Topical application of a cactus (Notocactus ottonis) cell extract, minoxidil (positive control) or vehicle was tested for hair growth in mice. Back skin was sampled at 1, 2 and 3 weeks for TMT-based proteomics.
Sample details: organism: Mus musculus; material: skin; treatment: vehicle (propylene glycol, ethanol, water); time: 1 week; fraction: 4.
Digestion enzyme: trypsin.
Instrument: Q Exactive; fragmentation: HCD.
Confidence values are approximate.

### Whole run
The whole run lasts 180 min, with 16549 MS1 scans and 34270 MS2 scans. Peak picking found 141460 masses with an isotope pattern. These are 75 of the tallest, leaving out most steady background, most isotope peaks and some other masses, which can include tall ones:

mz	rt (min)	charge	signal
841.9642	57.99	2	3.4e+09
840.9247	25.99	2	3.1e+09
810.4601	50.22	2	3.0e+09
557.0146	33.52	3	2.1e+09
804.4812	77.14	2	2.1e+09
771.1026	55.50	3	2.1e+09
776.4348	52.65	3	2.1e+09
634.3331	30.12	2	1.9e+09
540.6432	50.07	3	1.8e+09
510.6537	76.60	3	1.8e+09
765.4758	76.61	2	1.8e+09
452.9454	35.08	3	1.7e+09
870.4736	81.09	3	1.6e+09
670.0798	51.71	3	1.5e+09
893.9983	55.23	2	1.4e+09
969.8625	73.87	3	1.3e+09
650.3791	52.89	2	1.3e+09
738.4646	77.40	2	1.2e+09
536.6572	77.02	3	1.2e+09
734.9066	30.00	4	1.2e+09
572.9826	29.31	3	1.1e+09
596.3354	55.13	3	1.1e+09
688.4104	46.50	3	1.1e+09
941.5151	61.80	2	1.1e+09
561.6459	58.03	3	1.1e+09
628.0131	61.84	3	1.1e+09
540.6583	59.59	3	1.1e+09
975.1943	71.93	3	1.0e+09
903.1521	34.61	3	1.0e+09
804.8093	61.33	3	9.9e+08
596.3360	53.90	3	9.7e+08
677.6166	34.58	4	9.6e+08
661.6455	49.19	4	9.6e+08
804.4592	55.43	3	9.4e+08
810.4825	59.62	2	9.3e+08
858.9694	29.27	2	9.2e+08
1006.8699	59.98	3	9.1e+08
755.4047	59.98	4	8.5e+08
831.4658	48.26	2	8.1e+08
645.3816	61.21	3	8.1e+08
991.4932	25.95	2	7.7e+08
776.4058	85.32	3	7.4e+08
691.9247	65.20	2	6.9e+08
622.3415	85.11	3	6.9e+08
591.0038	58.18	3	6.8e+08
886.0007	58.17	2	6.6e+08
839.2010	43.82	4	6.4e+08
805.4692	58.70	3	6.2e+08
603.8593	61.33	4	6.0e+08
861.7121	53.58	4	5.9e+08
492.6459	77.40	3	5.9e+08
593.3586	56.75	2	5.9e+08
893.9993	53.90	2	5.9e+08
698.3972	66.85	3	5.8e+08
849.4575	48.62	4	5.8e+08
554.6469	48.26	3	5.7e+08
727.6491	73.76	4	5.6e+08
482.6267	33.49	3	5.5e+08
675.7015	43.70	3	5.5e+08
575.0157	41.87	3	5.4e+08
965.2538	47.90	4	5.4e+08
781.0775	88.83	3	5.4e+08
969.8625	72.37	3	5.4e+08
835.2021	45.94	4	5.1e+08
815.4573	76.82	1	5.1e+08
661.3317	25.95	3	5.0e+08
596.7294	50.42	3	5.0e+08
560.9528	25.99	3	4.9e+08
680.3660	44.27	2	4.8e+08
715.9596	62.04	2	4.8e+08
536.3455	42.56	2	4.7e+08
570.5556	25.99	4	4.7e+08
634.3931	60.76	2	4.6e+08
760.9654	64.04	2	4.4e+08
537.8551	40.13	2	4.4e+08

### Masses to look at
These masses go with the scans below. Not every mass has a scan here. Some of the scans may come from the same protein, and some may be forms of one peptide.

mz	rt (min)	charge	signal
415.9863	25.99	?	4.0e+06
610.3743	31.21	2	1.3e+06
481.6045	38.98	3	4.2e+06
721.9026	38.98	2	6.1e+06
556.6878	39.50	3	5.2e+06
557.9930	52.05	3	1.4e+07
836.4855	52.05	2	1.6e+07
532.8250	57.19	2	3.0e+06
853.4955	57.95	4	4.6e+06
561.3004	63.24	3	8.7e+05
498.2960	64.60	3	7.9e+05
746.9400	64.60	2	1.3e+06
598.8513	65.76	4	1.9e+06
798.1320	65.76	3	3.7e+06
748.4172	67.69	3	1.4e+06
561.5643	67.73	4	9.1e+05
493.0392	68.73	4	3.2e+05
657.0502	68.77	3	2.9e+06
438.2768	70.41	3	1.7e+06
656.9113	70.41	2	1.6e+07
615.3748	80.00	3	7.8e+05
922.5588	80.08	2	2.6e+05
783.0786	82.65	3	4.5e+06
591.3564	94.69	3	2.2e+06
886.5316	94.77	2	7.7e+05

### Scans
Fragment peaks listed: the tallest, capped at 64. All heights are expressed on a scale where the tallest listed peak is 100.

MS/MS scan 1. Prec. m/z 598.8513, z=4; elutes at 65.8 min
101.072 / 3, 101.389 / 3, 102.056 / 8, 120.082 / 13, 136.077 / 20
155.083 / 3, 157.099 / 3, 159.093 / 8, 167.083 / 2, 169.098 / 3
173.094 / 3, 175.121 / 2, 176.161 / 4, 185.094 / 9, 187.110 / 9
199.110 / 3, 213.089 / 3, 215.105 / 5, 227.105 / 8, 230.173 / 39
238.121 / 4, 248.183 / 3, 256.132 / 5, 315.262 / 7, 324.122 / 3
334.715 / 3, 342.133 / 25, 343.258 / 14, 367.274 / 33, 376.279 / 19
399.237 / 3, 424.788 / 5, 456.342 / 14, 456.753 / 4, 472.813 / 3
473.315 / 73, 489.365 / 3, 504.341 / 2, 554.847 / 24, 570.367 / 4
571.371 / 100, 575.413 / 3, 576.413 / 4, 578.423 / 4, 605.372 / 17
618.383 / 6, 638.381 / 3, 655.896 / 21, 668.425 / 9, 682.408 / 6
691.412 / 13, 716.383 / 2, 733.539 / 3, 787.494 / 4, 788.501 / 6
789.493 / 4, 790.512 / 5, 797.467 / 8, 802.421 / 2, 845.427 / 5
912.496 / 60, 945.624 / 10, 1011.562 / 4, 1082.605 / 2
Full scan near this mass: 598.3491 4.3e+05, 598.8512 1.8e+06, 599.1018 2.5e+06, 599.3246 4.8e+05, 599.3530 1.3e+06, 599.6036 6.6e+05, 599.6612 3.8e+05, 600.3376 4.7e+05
Proposed peptides:
1. (+229.16)-LLDPEDVATTYPDK(+229.16)K(+229.16) (very high, 99%)
Peak assignments:
| m/z | ion |
|---|---|
| 102.056 | imm. E |
| 136.077 | imm. Y |
| 155.083 | internal AT-H2O |
| 173.094 | internal AT |
| 185.094 | internal DP-CO |
| 187.110 | internal DV-CO |
| 199.110 | internal PE-CO |
| 213.089 | internal DP |
| 215.105 | internal DV |
| 227.105 | internal PE |
| 230.173 | cleaved tag |
| 315.262 | a1 |
| 324.122 | internal DPE-H2O |
| 342.133 | internal DPE |
| 343.258 | b1 |
| 367.274 | y2++ |
| 376.279 | y1 |
| 424.788 | y3++ |
| 456.342 | b2 |
| 473.315 | y4++ |
| 554.847 | y5++ |
| 571.371 | b3 |
| 605.372 | y6++ |
| 655.896 | y7++ |
| 668.425 | b4 |
| 682.408 | y8-H2O++ |
| 691.412 | y8++ |
| 733.539 | y2 |
| 797.467 | b5 |
| 912.496 | b6 |
| 945.624 | y4 |
| 1011.562 | b7 |
| 1082.605 | b8 |

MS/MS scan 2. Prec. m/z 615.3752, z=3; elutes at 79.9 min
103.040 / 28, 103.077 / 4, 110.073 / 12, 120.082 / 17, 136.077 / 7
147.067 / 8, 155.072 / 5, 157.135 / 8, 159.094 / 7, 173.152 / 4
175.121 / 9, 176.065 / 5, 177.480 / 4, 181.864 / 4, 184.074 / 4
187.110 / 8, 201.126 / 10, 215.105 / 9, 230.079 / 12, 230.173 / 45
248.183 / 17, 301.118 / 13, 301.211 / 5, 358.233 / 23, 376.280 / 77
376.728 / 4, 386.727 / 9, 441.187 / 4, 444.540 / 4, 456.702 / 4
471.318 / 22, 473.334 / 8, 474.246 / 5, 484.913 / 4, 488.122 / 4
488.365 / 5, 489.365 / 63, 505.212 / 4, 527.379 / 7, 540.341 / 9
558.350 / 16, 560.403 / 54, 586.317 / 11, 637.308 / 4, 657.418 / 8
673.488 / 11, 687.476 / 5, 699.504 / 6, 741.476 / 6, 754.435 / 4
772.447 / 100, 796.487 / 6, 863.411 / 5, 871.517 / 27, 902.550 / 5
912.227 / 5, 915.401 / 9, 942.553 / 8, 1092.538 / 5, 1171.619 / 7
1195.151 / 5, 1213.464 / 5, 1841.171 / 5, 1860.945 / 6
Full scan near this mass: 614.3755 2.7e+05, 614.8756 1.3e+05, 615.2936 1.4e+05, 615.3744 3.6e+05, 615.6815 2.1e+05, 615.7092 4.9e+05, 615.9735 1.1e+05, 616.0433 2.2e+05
Proposed peptides:
1. (+229.16)-QISVDVANDLALK(+229.16) (very high, 99%)
Peak assignments:
| m/z | ion |
|---|---|
| 187.110 | internal SV |
| 201.126 | internal IS |
| 215.105 | internal VD |
| 230.079 | internal ND |
| 230.173 | cleaved tag |
| 301.118 | internal AND |
| 358.233 | b1 |
| 376.280 | y1 |
| 471.318 | b2 |
| 489.365 | y2 |
| 540.341 | b3-H2O |
| 558.350 | b3 |
| 560.403 | y3 |
| 657.418 | b4 |
| 673.488 | y4 |
| 754.435 | b5-H2O |
| 772.447 | b5 |
| 871.517 | b6 |
| 902.550 | y6 |
| 942.553 | b7 |
| 1171.619 | b9 |

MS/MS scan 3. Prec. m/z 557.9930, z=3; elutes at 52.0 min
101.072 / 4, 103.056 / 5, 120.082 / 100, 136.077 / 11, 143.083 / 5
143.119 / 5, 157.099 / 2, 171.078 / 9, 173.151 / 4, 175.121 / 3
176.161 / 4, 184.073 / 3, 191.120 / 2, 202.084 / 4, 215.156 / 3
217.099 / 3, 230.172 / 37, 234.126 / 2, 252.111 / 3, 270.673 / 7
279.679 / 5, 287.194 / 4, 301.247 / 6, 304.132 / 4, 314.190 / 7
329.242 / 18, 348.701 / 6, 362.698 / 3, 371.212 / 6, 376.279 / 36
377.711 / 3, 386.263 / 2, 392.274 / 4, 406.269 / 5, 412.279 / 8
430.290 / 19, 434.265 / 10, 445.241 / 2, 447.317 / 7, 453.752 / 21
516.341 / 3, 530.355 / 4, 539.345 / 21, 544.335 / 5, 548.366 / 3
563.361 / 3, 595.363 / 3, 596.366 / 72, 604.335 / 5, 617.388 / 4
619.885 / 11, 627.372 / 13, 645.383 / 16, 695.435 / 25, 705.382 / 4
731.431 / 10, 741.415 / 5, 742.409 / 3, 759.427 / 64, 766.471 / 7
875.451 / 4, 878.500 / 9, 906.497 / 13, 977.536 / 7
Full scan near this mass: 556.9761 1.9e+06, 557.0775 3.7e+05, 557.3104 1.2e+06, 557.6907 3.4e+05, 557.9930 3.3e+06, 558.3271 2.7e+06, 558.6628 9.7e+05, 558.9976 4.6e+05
Proposed peptides:
1. (+229.16)-VTQSNFAVGYK(+229.16) (very high, 99%)
Peak assignments:
| m/z | ion |
|---|---|
| 101.072 | imm. Q |
| 120.082 | imm. F |
| 136.077 | imm. Y |
| 157.099 | internal VG |
| 184.073 | internal SN-H2O |
| 202.084 | internal SN |
| 230.172 | cleaved tag |
| 301.247 | a1 |
| 329.242 | b1 |
| 376.279 | y1 |
| 412.279 | b2-H2O |
| 430.290 | b2 |
| 530.355 | a3 |
| 539.345 | y2 |
| 596.366 | y3 |
| 617.388 | a4 |
| 627.372 | b4-H2O |
| 645.383 | b4 |
| 695.435 | y4 |
| 731.431 | a5 |
| 741.415 | b5-H2O |
| 759.427 | b5 |
| 766.471 | y5 |
| 878.500 | a6 |
| 906.497 | b6 |
| 977.536 | b7 |

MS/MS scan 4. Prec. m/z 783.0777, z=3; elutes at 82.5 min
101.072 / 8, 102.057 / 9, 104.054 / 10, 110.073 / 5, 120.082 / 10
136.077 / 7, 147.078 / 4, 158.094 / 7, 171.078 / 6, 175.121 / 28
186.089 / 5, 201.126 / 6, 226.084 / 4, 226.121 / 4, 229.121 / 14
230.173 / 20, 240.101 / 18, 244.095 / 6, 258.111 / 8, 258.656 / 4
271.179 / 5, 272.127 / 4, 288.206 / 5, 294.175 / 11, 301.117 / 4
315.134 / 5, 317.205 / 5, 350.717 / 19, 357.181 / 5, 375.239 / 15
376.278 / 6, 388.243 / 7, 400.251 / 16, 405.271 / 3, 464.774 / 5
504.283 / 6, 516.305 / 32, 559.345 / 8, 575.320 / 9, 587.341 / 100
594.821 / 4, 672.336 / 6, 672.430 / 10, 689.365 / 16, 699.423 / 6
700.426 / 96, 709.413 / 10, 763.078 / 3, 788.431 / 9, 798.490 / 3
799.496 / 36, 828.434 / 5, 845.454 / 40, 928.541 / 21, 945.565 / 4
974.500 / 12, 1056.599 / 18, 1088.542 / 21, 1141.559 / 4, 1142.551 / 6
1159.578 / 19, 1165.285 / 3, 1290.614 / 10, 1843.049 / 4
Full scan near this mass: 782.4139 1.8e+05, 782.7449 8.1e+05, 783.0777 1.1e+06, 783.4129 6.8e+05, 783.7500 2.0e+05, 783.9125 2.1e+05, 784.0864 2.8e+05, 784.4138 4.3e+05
Proposed peptides:
1. (+229.16)-SAQALVEQMANEGVNAESIR as its M+1 isotope (very high, 99%)
Peak assignments:
| m/z | ion |
|---|---|
| 101.072 | imm. Q |
| 102.057 | imm. E |
| 104.054 | imm. M |
| 158.094 | y1-NH3 |
| 175.121 | y1 |
| 186.089 | internal AN |
| 201.126 | internal SI |
| 226.084 | internal NE-H2O |
| 229.121 | internal VE |
| 230.173 | cleaved tag |
| 240.101 | internal EQ-H2O |
| 244.095 | internal NE |
| 258.111 | internal EQ |
| 271.179 | y2-NH3 |
| 288.206 | y2 |
| 301.117 | internal NEG |
| 315.134 | internal ANE |
| 317.205 | b1 |
| 357.181 | internal VEQ |
| 375.239 | y3 |
| 388.243 | b2 |
| 504.283 | y4 |
| 516.305 | b3 |
| 559.345 | a4 |
| 575.320 | y5 |
| 587.341 | b4 |
| 672.336 | y6-NH3 |
| 672.430 | a5 |
| 689.365 | y6 |
| 700.426 | b5 |
| 788.431 | y7 |
| 799.496 | b6 |
| 828.434 | y8-NH3 |
| 845.454 | y8 |
| 928.541 | b7 |
| 974.500 | y9 |
| 1056.599 | b8 |
| 1088.542 | y10 |
| 1142.551 | y11-NH3 |
| 1159.578 | y11 |
| 1290.614 | y12 |

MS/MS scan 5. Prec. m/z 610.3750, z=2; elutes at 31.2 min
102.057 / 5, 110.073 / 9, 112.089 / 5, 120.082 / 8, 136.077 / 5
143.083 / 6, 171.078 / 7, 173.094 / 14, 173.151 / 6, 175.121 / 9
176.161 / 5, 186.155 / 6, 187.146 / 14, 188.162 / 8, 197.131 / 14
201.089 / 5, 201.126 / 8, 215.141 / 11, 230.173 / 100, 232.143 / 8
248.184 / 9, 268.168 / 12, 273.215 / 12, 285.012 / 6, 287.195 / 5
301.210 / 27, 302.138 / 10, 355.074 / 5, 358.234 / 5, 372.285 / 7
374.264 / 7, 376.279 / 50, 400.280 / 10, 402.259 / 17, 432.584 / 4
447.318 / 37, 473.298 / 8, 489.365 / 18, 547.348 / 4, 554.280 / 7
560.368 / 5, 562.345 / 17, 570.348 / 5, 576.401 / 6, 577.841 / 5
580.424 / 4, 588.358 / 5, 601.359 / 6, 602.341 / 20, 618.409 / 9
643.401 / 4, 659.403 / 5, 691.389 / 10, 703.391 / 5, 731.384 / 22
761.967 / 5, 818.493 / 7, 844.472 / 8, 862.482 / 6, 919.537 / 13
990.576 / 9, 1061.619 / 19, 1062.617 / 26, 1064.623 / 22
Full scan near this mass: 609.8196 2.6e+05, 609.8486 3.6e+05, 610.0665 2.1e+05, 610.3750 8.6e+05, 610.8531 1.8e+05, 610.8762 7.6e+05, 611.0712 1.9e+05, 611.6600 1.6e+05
Proposed peptides:
1. (+229.16)-ATAEELK(+229.16) (very high, 99%)
Peak assignments:
| m/z | ion |
|---|---|
| 102.057 | imm. E |
| 230.173 | cleaved tag |
| 273.215 | a1 |
| 301.210 | b1 |
| 302.138 | internal TAE |
| 374.264 | a2 |
| 376.279 | y1 |
| 402.259 | b2 |
| 473.298 | b3 |
| 489.365 | y2 |
| 602.341 | b4 |
| 618.409 | y3 |
| 703.391 | a5 |
| 731.384 | b5 |
| 818.493 | y5 |
| 844.472 | b6 |
| 919.537 | y6 |

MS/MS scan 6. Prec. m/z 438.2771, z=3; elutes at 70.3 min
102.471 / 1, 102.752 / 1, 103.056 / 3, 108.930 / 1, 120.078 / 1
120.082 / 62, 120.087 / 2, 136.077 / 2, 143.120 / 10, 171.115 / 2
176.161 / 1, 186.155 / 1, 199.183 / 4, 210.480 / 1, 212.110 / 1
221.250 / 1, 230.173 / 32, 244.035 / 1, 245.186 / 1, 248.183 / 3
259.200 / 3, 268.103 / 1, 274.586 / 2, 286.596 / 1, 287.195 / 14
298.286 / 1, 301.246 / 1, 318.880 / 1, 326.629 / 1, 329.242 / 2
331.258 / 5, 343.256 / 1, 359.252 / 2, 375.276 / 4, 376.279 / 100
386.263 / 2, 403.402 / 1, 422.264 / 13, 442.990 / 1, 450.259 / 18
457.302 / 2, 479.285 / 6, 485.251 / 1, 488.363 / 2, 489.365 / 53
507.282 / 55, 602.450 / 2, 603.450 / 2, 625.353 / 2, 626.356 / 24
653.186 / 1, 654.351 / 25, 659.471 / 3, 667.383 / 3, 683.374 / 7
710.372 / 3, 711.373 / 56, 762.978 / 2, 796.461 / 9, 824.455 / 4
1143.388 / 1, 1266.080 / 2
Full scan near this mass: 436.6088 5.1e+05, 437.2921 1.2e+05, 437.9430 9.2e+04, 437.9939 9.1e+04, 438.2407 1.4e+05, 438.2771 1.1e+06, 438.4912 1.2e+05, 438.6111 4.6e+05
Proposed peptides:
1. (+229.16)-GYGFGLIK(+229.16) (very high, 99%)
Peak assignments:
| m/z | ion |
|---|---|
| 120.082 | imm. F |
| 136.077 | imm. Y |
| 143.120 | internal GL-CO |
| 171.115 | internal GL |
| 230.173 | cleaved tag |
| 245.186 | y2++ |
| 259.200 | a1 |
| 287.195 | b1 |
| 359.252 | y1-NH3 |
| 376.279 | y1 |
| 422.264 | a2 |
| 450.259 | b2 |
| 479.285 | a3 |
| 489.365 | y2 |
| 507.282 | b3 |
| 602.450 | y3 |
| 626.356 | a4 |
| 654.351 | b4 |
| 659.471 | y4 |
| 683.374 | a5 |
| 711.373 | b5 |
| 796.461 | a6 |
| 824.455 | b6 |

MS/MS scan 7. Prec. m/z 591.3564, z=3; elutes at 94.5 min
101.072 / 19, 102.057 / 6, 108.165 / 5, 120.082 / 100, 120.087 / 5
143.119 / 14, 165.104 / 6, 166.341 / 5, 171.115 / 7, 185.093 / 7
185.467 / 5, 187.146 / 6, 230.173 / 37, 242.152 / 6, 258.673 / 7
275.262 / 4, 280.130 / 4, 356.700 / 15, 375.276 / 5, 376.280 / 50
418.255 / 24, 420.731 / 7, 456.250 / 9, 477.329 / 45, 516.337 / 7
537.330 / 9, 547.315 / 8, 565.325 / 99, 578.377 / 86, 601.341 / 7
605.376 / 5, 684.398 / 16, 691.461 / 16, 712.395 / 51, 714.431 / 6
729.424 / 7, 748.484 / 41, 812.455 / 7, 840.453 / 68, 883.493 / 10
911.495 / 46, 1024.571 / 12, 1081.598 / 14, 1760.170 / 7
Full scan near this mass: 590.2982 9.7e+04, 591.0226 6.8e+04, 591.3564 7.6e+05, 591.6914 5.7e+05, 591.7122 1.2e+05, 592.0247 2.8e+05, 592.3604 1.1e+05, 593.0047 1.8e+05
Proposed peptides:
1. (+229.16)-TSFFQALGITTK(+229.16) (very high, 99%)
Peak assignments:
| m/z | ion |
|---|---|
| 101.072 | imm. Q |
| 120.082 | imm. F |
| 143.119 | internal LG-CO |
| 171.115 | internal LG |
| 230.173 | cleaved tag |
| 242.152 | internal ALG |
| 376.280 | y1 |
| 418.255 | b2 |
| 477.329 | y2 |
| 537.330 | a3 |
| 547.315 | b3-H2O |
| 565.325 | b3 |
| 578.377 | y3 |
| 684.398 | a4 |
| 691.461 | y4 |
| 712.395 | b4 |
| 748.484 | y5 |
| 812.455 | a5 |
| 840.453 | b5 |
| 883.493 | a6 |
| 911.495 | b6 |
| 1024.571 | b7 |
| 1081.598 | b8 |

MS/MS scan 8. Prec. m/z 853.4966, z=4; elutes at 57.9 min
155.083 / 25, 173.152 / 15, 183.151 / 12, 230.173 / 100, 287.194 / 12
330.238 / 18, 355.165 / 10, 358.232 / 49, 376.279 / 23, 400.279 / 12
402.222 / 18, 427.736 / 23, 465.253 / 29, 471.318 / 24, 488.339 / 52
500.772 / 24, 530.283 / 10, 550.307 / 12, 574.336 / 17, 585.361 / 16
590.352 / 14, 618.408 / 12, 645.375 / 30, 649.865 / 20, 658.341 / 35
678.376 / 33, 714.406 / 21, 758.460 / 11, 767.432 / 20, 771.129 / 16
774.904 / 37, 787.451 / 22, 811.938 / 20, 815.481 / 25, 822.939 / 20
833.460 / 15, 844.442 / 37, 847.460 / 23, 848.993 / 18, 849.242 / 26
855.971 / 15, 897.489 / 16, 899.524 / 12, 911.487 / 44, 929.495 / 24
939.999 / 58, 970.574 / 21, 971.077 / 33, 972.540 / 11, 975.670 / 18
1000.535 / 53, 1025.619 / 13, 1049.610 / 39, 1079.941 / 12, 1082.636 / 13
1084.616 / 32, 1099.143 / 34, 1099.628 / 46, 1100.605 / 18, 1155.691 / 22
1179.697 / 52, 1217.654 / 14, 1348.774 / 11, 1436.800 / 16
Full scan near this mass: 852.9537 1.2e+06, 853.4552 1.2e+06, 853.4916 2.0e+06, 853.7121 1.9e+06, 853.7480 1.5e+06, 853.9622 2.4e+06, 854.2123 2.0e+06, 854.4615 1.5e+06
Proposed peptides:
1. (+229.16)-QLNETGGAVLVSAPIRPEEQDK(+229.16)LEK(+229.16) as its M+2 isotope (very high, 99%)
Peak assignments:
| m/z | ion |
|---|---|
| 230.173 | cleaved tag |
| 330.238 | a1 |
| 358.232 | b1 |
| 376.279 | y1 |
| 471.318 | b2 |
| 488.339 | y4++ |
| 585.361 | b3 |
| 618.408 | y3 |
| 714.406 | b4 |
| 787.451 | y9++ |
| 911.487 | b7-H2O |
| 929.495 | b7 |
| 970.574 | y12++ |
| 971.077 | y12++ isotope |
| 972.540 | a8 |
| 975.670 | y4 |
| 1000.535 | b8 |
| 1049.610 | y14++ |
| 1099.143 | y15++ |
| 1155.691 | y16++ |
| 1217.654 | b21++ |

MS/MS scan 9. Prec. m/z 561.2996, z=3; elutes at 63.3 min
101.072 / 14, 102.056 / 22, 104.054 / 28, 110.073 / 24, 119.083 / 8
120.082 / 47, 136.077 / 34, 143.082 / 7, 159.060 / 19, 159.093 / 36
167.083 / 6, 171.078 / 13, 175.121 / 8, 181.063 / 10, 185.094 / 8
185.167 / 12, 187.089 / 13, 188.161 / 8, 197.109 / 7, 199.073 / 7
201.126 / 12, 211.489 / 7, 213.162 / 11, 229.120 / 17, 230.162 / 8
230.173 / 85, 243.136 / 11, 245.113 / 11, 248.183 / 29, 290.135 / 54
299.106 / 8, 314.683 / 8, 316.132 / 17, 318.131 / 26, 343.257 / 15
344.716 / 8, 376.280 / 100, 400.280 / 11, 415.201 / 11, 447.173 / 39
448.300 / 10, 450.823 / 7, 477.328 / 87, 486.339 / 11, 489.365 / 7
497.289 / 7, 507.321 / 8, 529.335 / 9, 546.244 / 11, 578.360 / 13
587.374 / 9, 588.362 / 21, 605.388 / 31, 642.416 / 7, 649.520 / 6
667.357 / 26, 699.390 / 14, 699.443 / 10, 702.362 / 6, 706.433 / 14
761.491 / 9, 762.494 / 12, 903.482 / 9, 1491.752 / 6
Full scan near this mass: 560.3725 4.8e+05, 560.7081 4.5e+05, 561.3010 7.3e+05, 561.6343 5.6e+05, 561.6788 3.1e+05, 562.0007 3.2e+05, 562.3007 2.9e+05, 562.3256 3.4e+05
Proposed peptides:
1. MWEVLESTTQTK(+229.16) (very high, 99%)
Peak assignments:
| m/z | ion |
|---|---|
| 101.072 | imm. Q |
| 102.056 | imm. E |
| 104.054 | imm. M |
| 159.093 | imm. W |
| 185.167 | internal VL-CO |
| 201.126 | internal EV-CO |
| 213.162 | internal VL |
| 229.120 | internal EV |
| 230.162 | y2-H2O++ |
| 230.173 | cleaved tag |
| 243.136 | internal LE |
| 290.135 | a2 |
| 316.132 | internal WE |
| 318.131 | b2 |
| 344.716 | y4-H2O++ |
| 376.280 | y1 |
| 415.201 | internal WEV |
| 447.173 | b3 |
| 477.328 | y2 |
| 546.244 | b4 |
| 587.374 | y3-H2O |
| 588.362 | y3-NH3 |
| 605.388 | y3 |
| 706.433 | y4 |

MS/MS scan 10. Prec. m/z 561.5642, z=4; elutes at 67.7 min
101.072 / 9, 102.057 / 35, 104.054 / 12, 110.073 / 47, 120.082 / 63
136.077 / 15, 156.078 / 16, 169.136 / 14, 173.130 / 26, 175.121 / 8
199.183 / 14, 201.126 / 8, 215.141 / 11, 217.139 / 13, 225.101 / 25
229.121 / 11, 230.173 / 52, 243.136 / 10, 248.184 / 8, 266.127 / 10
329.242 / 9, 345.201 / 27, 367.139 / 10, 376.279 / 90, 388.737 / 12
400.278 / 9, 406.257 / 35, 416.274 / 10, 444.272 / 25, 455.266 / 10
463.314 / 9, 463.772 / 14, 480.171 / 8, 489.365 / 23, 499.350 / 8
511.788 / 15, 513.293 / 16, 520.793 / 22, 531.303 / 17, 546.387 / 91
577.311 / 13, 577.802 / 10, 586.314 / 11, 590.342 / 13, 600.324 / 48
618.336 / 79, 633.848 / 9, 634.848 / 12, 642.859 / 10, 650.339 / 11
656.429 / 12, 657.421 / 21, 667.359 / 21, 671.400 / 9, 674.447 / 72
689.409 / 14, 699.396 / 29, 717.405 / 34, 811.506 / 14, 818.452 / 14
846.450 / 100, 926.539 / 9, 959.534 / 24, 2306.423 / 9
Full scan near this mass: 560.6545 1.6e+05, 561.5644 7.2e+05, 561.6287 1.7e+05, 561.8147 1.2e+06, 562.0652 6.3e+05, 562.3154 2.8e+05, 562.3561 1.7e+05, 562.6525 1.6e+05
Proposed peptides:
1. (+229.16)-DVSSVELLMNN(+0.98)HQGIK(+229.16) (very high, 98%)
Peak assignments:
| m/z | ion |
|---|---|
| 101.072 | imm. Q |
| 102.057 | imm. E |
| 104.054 | imm. M |
| 110.073 | imm. H |
| 201.126 | internal VE-CO |
| 215.141 | internal EL-CO |
| 229.121 | internal VE |
| 230.173 | cleaved tag |
| 243.136 | internal EL |
| 266.127 | internal HQ |
| 345.201 | b1 |
| 367.139 | internal NN(+0.98)H |
| 376.279 | y1 |
| 406.257 | y5++ |
| 416.274 | a2 |
| 444.272 | b2 |
| 463.772 | y6++ |
| 489.365 | y2 |
| 513.293 | b3-H2O |
| 520.793 | y7++ |
| 531.303 | b3 |
| 546.387 | y3 |
| 577.802 | y8-NH3++ |
| 586.314 | y8++ |
| 590.342 | a4 |
| 600.324 | b4-H2O |
| 618.336 | b4 |
| 642.859 | y9++ |
| 657.421 | y4-NH3 |
| 674.447 | y4 |
| 689.409 | a5 |
| 699.396 | y10++ |
| 717.405 | b5 |
| 811.506 | y5 |
| 818.452 | a6 |
| 846.450 | b6 |
| 926.539 | y6 |
| 959.534 | b7 |

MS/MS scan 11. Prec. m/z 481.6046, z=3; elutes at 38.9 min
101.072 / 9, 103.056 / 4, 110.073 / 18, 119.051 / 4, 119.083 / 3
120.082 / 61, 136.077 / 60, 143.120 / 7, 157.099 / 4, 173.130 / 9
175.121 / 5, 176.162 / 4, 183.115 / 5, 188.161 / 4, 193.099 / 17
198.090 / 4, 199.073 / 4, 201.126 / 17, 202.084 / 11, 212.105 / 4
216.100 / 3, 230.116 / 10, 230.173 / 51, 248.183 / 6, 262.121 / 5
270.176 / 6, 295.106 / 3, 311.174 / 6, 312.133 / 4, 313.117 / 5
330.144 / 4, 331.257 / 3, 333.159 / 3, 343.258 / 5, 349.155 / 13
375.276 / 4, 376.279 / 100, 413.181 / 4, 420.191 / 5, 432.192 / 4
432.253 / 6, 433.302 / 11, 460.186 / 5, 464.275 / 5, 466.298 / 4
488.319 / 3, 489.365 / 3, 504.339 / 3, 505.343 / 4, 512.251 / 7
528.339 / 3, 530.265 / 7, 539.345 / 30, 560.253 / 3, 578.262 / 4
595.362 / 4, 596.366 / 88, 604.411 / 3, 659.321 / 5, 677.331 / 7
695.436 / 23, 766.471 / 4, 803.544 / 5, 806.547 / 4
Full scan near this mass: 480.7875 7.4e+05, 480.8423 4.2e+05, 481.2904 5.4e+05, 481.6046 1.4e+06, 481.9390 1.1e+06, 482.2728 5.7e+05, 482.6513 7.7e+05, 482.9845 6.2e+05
Against scan 3, this peptide measures about 229.17 Da lighter. The peaks in common include scan 3's y1, y2, y3, y4 and y5. Shifted by that mass: that scan's b2 to 201.126, b5 to 530.265, b6 to 677.331.
Proposed peptides:
1. VTQSNFAVGYK(+229.16) (very high, 99%)
Peak assignments:
| m/z | ion |
|---|---|
| 101.072 | imm. Q |
| 120.082 | imm. F |
| 136.077 | imm. Y |
| 157.099 | internal VG |
| 173.130 | a2 |
| 183.115 | b2-H2O |
| 198.090 | internal QS-H2O |
| 201.126 | b2 |
| 202.084 | internal SN |
| 212.105 | internal TQ-H2O |
| 216.100 | internal QS |
| 230.116 | internal TQ |
| 230.173 | cleaved tag |
| 262.121 | internal NF |
| 270.176 | y2++ |
| 311.174 | b3-H2O |
| 312.133 | internal QSN-H2O |
| 330.144 | internal QSN |
| 333.159 | internal NFA |
| 349.155 | internal SNF |
| 376.279 | y1 |
| 420.191 | internal SNFA |
| 512.251 | b5-H2O |
| 530.265 | b5 |
| 539.345 | y2 |
| 596.366 | y3 |
| 659.321 | b6-H2O |
| 677.331 | b6 |
| 695.436 | y4 |
| 766.471 | y5 |

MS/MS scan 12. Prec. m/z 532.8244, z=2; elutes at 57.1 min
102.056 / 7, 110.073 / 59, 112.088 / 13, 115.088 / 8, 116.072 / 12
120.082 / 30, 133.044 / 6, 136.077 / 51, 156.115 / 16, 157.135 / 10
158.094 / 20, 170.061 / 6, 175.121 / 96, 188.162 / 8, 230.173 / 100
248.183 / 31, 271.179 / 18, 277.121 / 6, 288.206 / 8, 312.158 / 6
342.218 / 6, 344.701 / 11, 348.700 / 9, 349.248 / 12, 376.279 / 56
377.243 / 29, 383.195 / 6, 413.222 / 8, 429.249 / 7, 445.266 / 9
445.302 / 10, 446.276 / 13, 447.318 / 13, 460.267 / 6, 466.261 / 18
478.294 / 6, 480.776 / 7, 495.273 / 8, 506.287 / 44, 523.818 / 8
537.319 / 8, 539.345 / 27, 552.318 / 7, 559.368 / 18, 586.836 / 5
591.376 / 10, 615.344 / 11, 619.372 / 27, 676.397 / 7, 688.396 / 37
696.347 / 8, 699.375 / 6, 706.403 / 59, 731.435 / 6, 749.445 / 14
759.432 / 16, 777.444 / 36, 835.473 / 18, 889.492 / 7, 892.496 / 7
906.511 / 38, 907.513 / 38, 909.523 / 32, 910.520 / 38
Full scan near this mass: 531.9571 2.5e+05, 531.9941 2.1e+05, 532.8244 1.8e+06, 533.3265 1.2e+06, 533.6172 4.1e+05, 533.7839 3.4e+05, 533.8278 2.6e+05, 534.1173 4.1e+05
Proposed peptides:
1. (+229.16)-FEISAIR (very high, 99%)
Peak assignments:
| m/z | ion |
|---|---|
| 102.056 | imm. E |
| 112.088 | imm. R-NH3 |
| 120.082 | imm. F |
| 158.094 | y1-NH3 |
| 175.121 | y1 |
| 230.173 | cleaved tag |
| 271.179 | y2-NH3 |
| 288.206 | y2 |
| 342.218 | y3-NH3 |
| 349.248 | a1 |
| 377.243 | b1 |
| 429.249 | y4-NH3 |
| 446.276 | y4 |
| 478.294 | a2 |
| 506.287 | b2 |
| 523.818 | precursor-H2O++ |
| 591.376 | a3 |
| 619.372 | b3 |
| 706.403 | b4 |
| 749.445 | a5 |
| 759.432 | b5-H2O |
| 777.444 | b5 |

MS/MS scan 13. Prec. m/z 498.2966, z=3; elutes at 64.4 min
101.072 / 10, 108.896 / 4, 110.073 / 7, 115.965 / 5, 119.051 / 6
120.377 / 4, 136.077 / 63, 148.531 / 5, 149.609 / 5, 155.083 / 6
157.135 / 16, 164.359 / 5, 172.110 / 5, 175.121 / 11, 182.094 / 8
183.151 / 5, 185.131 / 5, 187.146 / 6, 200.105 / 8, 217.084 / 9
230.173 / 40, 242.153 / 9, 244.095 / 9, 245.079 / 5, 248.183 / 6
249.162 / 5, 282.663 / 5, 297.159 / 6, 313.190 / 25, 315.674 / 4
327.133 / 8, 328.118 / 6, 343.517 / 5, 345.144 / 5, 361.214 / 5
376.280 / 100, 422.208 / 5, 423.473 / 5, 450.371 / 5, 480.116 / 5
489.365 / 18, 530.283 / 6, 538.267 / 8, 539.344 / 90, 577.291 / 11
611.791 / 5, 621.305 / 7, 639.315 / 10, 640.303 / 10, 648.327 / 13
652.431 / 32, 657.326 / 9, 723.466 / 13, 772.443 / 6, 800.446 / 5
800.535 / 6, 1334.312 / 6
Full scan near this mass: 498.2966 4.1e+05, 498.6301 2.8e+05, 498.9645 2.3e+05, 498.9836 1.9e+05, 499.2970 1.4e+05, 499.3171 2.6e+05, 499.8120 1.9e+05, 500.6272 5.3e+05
Proposed peptides:
1. QALQDTLALYK(+229.16) (very high, 99%)
Peak assignments:
| m/z | ion |
|---|---|
| 101.072 | a1 |
| 136.077 | imm. Y |
| 157.135 | internal AL-CO |
| 172.110 | a2 |
| 182.094 | b2-H2O |
| 185.131 | internal AL |
| 200.105 | b2 |
| 217.084 | internal DT |
| 230.173 | cleaved tag |
| 242.153 | internal LQ |
| 244.095 | internal QD |
| 313.190 | b3 |
| 327.133 | internal QDT-H2O |
| 345.144 | internal QDT |
| 376.280 | y1 |
| 538.267 | b5-H2O |
| 539.344 | y2 |
| 639.315 | b6-H2O |
| 640.303 | b6-NH3 |
| 652.431 | y3 |
| 657.326 | b6 |
| 723.466 | y4 |

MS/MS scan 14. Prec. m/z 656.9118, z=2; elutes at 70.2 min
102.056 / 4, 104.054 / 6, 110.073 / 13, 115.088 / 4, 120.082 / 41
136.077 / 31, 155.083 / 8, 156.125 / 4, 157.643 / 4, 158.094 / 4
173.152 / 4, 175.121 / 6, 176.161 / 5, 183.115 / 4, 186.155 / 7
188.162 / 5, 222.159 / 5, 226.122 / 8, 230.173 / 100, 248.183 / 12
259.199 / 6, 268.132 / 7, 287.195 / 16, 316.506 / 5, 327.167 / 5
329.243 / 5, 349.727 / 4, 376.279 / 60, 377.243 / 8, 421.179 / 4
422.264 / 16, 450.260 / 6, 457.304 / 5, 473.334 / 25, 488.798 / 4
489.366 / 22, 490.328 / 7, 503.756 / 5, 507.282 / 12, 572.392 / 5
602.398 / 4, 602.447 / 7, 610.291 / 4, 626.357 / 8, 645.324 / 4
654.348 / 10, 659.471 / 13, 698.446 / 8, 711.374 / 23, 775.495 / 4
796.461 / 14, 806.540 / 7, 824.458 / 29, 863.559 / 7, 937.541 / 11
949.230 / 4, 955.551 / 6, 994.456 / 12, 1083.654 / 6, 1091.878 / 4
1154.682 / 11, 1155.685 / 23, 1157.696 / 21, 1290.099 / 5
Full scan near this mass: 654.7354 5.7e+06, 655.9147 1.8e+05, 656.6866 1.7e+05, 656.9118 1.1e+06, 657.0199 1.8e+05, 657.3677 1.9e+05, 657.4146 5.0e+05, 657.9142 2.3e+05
Same neutral mass as scan 6, at another charge and at about the same time. Recurring here: that scan's b3, b4, b5, b6, y1, y2, y3 and y4.
Proposed peptides:
1. (+229.16)-GYGFGLIK(+229.16) (very high, 99%)
Peak assignments:
| m/z | ion |
|---|---|
| 120.082 | imm. F |
| 136.077 | imm. Y |
| 230.173 | cleaved tag |
| 259.199 | a1 |
| 287.195 | b1 |
| 376.279 | y1 |
| 422.264 | a2 |
| 450.260 | b2 |
| 489.366 | y2 |
| 507.282 | b3 |
| 602.447 | y3 |
| 626.357 | a4 |
| 654.348 | b4 |
| 659.471 | y4 |
| 711.374 | b5 |
| 796.461 | a6 |
| 806.540 | y5 |
| 824.458 | b6 |
| 863.559 | y6 |
| 937.541 | b7 |

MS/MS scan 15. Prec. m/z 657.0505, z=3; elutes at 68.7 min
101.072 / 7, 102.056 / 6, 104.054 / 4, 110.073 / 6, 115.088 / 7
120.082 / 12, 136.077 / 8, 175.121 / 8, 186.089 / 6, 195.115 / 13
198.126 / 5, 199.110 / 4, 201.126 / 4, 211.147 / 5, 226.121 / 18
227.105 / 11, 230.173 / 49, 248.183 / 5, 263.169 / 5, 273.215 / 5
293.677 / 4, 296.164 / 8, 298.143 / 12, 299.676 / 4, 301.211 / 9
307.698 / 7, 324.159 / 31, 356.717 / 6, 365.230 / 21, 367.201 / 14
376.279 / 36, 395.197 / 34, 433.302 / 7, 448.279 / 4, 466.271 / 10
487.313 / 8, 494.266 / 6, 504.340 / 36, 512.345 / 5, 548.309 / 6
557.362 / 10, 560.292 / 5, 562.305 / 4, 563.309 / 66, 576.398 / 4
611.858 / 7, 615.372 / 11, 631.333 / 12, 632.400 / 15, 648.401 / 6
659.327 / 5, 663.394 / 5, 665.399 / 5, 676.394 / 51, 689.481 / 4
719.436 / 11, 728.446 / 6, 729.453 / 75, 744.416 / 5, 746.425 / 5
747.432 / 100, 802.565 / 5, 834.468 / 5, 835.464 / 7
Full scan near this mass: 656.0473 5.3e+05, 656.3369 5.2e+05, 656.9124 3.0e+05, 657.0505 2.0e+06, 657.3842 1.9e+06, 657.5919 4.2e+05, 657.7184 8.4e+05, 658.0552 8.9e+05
Proposed peptides:
1. (+229.16)-AFDLAPPEAVPQQK(+229.16) (very high, 99%)
Peak assignments:
| m/z | ion |
|---|---|
| 101.072 | imm. Q |
| 102.056 | imm. E |
| 120.082 | imm. F |
| 195.115 | internal PP |
| 198.126 | internal PQ-CO |
| 199.110 | internal PE-CO |
| 226.121 | internal PQ |
| 227.105 | internal PE |
| 230.173 | cleaved tag |
| 273.215 | a1 |
| 298.143 | internal PEA |
| 301.211 | b1 |
| 324.159 | internal PPE |
| 356.717 | y4-NH3++ |
| 365.230 | y4++ |
| 376.279 | y1 |
| 395.197 | internal APPE |
| 448.279 | b2 |
| 487.313 | y2-NH3 |
| 494.266 | internal PPEAV |
| 504.340 | y2 |
| 563.309 | b3 |
| 611.858 | y9++ |
| 615.372 | y3-NH3 |
| 632.400 | y3 |
| 648.401 | a4 |
| 676.394 | b4 |
| 719.436 | a5 |
| 729.453 | y4 |
| 747.432 | b5 |

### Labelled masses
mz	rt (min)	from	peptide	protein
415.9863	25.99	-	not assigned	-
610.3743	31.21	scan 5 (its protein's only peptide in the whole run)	(+229.16)-ATAEELK(+229.16)	Rassf8 (rests on one peptide)
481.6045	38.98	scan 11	VTQSNFAVGYK(+229.16)	Vdac1
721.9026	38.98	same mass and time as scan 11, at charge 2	VTQSNFAVGYK(+229.16)	Vdac1
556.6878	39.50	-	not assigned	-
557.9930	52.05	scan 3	(+229.16)-VTQSNFAVGYK(+229.16)	Vdac1
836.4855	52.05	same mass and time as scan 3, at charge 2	(+229.16)-VTQSNFAVGYK(+229.16)	Vdac1
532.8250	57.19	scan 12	(+229.16)-FEISAIR	Pgm2
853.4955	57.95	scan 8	(+229.16)-QLNETGGAVLVSAPIRPEEQDK(+229.16)LEK(+229.16) as its M+2 isotope	Dmd
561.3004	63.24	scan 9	MWEVLESTTQTK(+229.16)	Sptbn1
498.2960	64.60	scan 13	QALQDTLALYK(+229.16)	Sptbn1
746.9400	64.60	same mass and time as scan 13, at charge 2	QALQDTLALYK(+229.16)	Sptbn1
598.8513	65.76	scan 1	(+229.16)-LLDPEDVATTYPDK(+229.16)K(+229.16)	Dmd
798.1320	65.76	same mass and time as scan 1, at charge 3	(+229.16)-LLDPEDVATTYPDK(+229.16)K(+229.16)	Dmd
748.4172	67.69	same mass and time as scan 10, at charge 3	(+229.16)-DVSSVELLMNN(+0.98)HQGIK(+229.16)	Sptbn1
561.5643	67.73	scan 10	(+229.16)-DVSSVELLMNN(+0.98)HQGIK(+229.16)	Sptbn1
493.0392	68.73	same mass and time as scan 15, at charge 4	(+229.16)-AFDLAPPEAVPQQK(+229.16)	Pgm2
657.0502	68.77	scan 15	(+229.16)-AFDLAPPEAVPQQK(+229.16)	Pgm2
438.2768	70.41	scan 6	(+229.16)-GYGFGLIK(+229.16)	Vdac1
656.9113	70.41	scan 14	(+229.16)-GYGFGLIK(+229.16)	Vdac1
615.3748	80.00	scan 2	(+229.16)-QISVDVANDLALK(+229.16)	Dmd
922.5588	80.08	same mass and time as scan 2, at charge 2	(+229.16)-QISVDVANDLALK(+229.16)	Dmd
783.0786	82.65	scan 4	(+229.16)-SAQALVEQMANEGVNAESIR as its M+1 isotope	Dmd
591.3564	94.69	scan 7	(+229.16)-TSFFQALGITTK(+229.16)	Rplp0
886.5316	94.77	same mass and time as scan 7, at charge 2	(+229.16)-TSFFQALGITTK(+229.16)	Rplp0

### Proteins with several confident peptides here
- Scans 1, 2, 4 and 8: 4 peptides of Dystrophin (Dmd, P11531, Mus musculus). These scans cover residues 212-226, 785-804, 2269-2293 and 2627-2639 of its 3678 residues.
- Scans 3, 6, 11 and 14: 2 peptides of Non-selective voltage-gated ion channel VDAC1 (Vdac1, Q60932, Mus musculus). These scans cover residues 34-41 and 177-187 of its 296 residues.
- Scans 9, 10 and 13: 3 peptides of Spectrin beta chain, non-erythrocytic 1 (Sptbn1, Q62261, Mus musculus). These scans cover residues 843-853, 1361-1372 and 1942-1957 of its 2363 residues.
- Scans 12 and 15: 2 peptides of Phosphopentomutase (Pgm2, Q7TSV4, Mus musculus). These scans cover residues 277-290 and 521-527 of its 620 residues.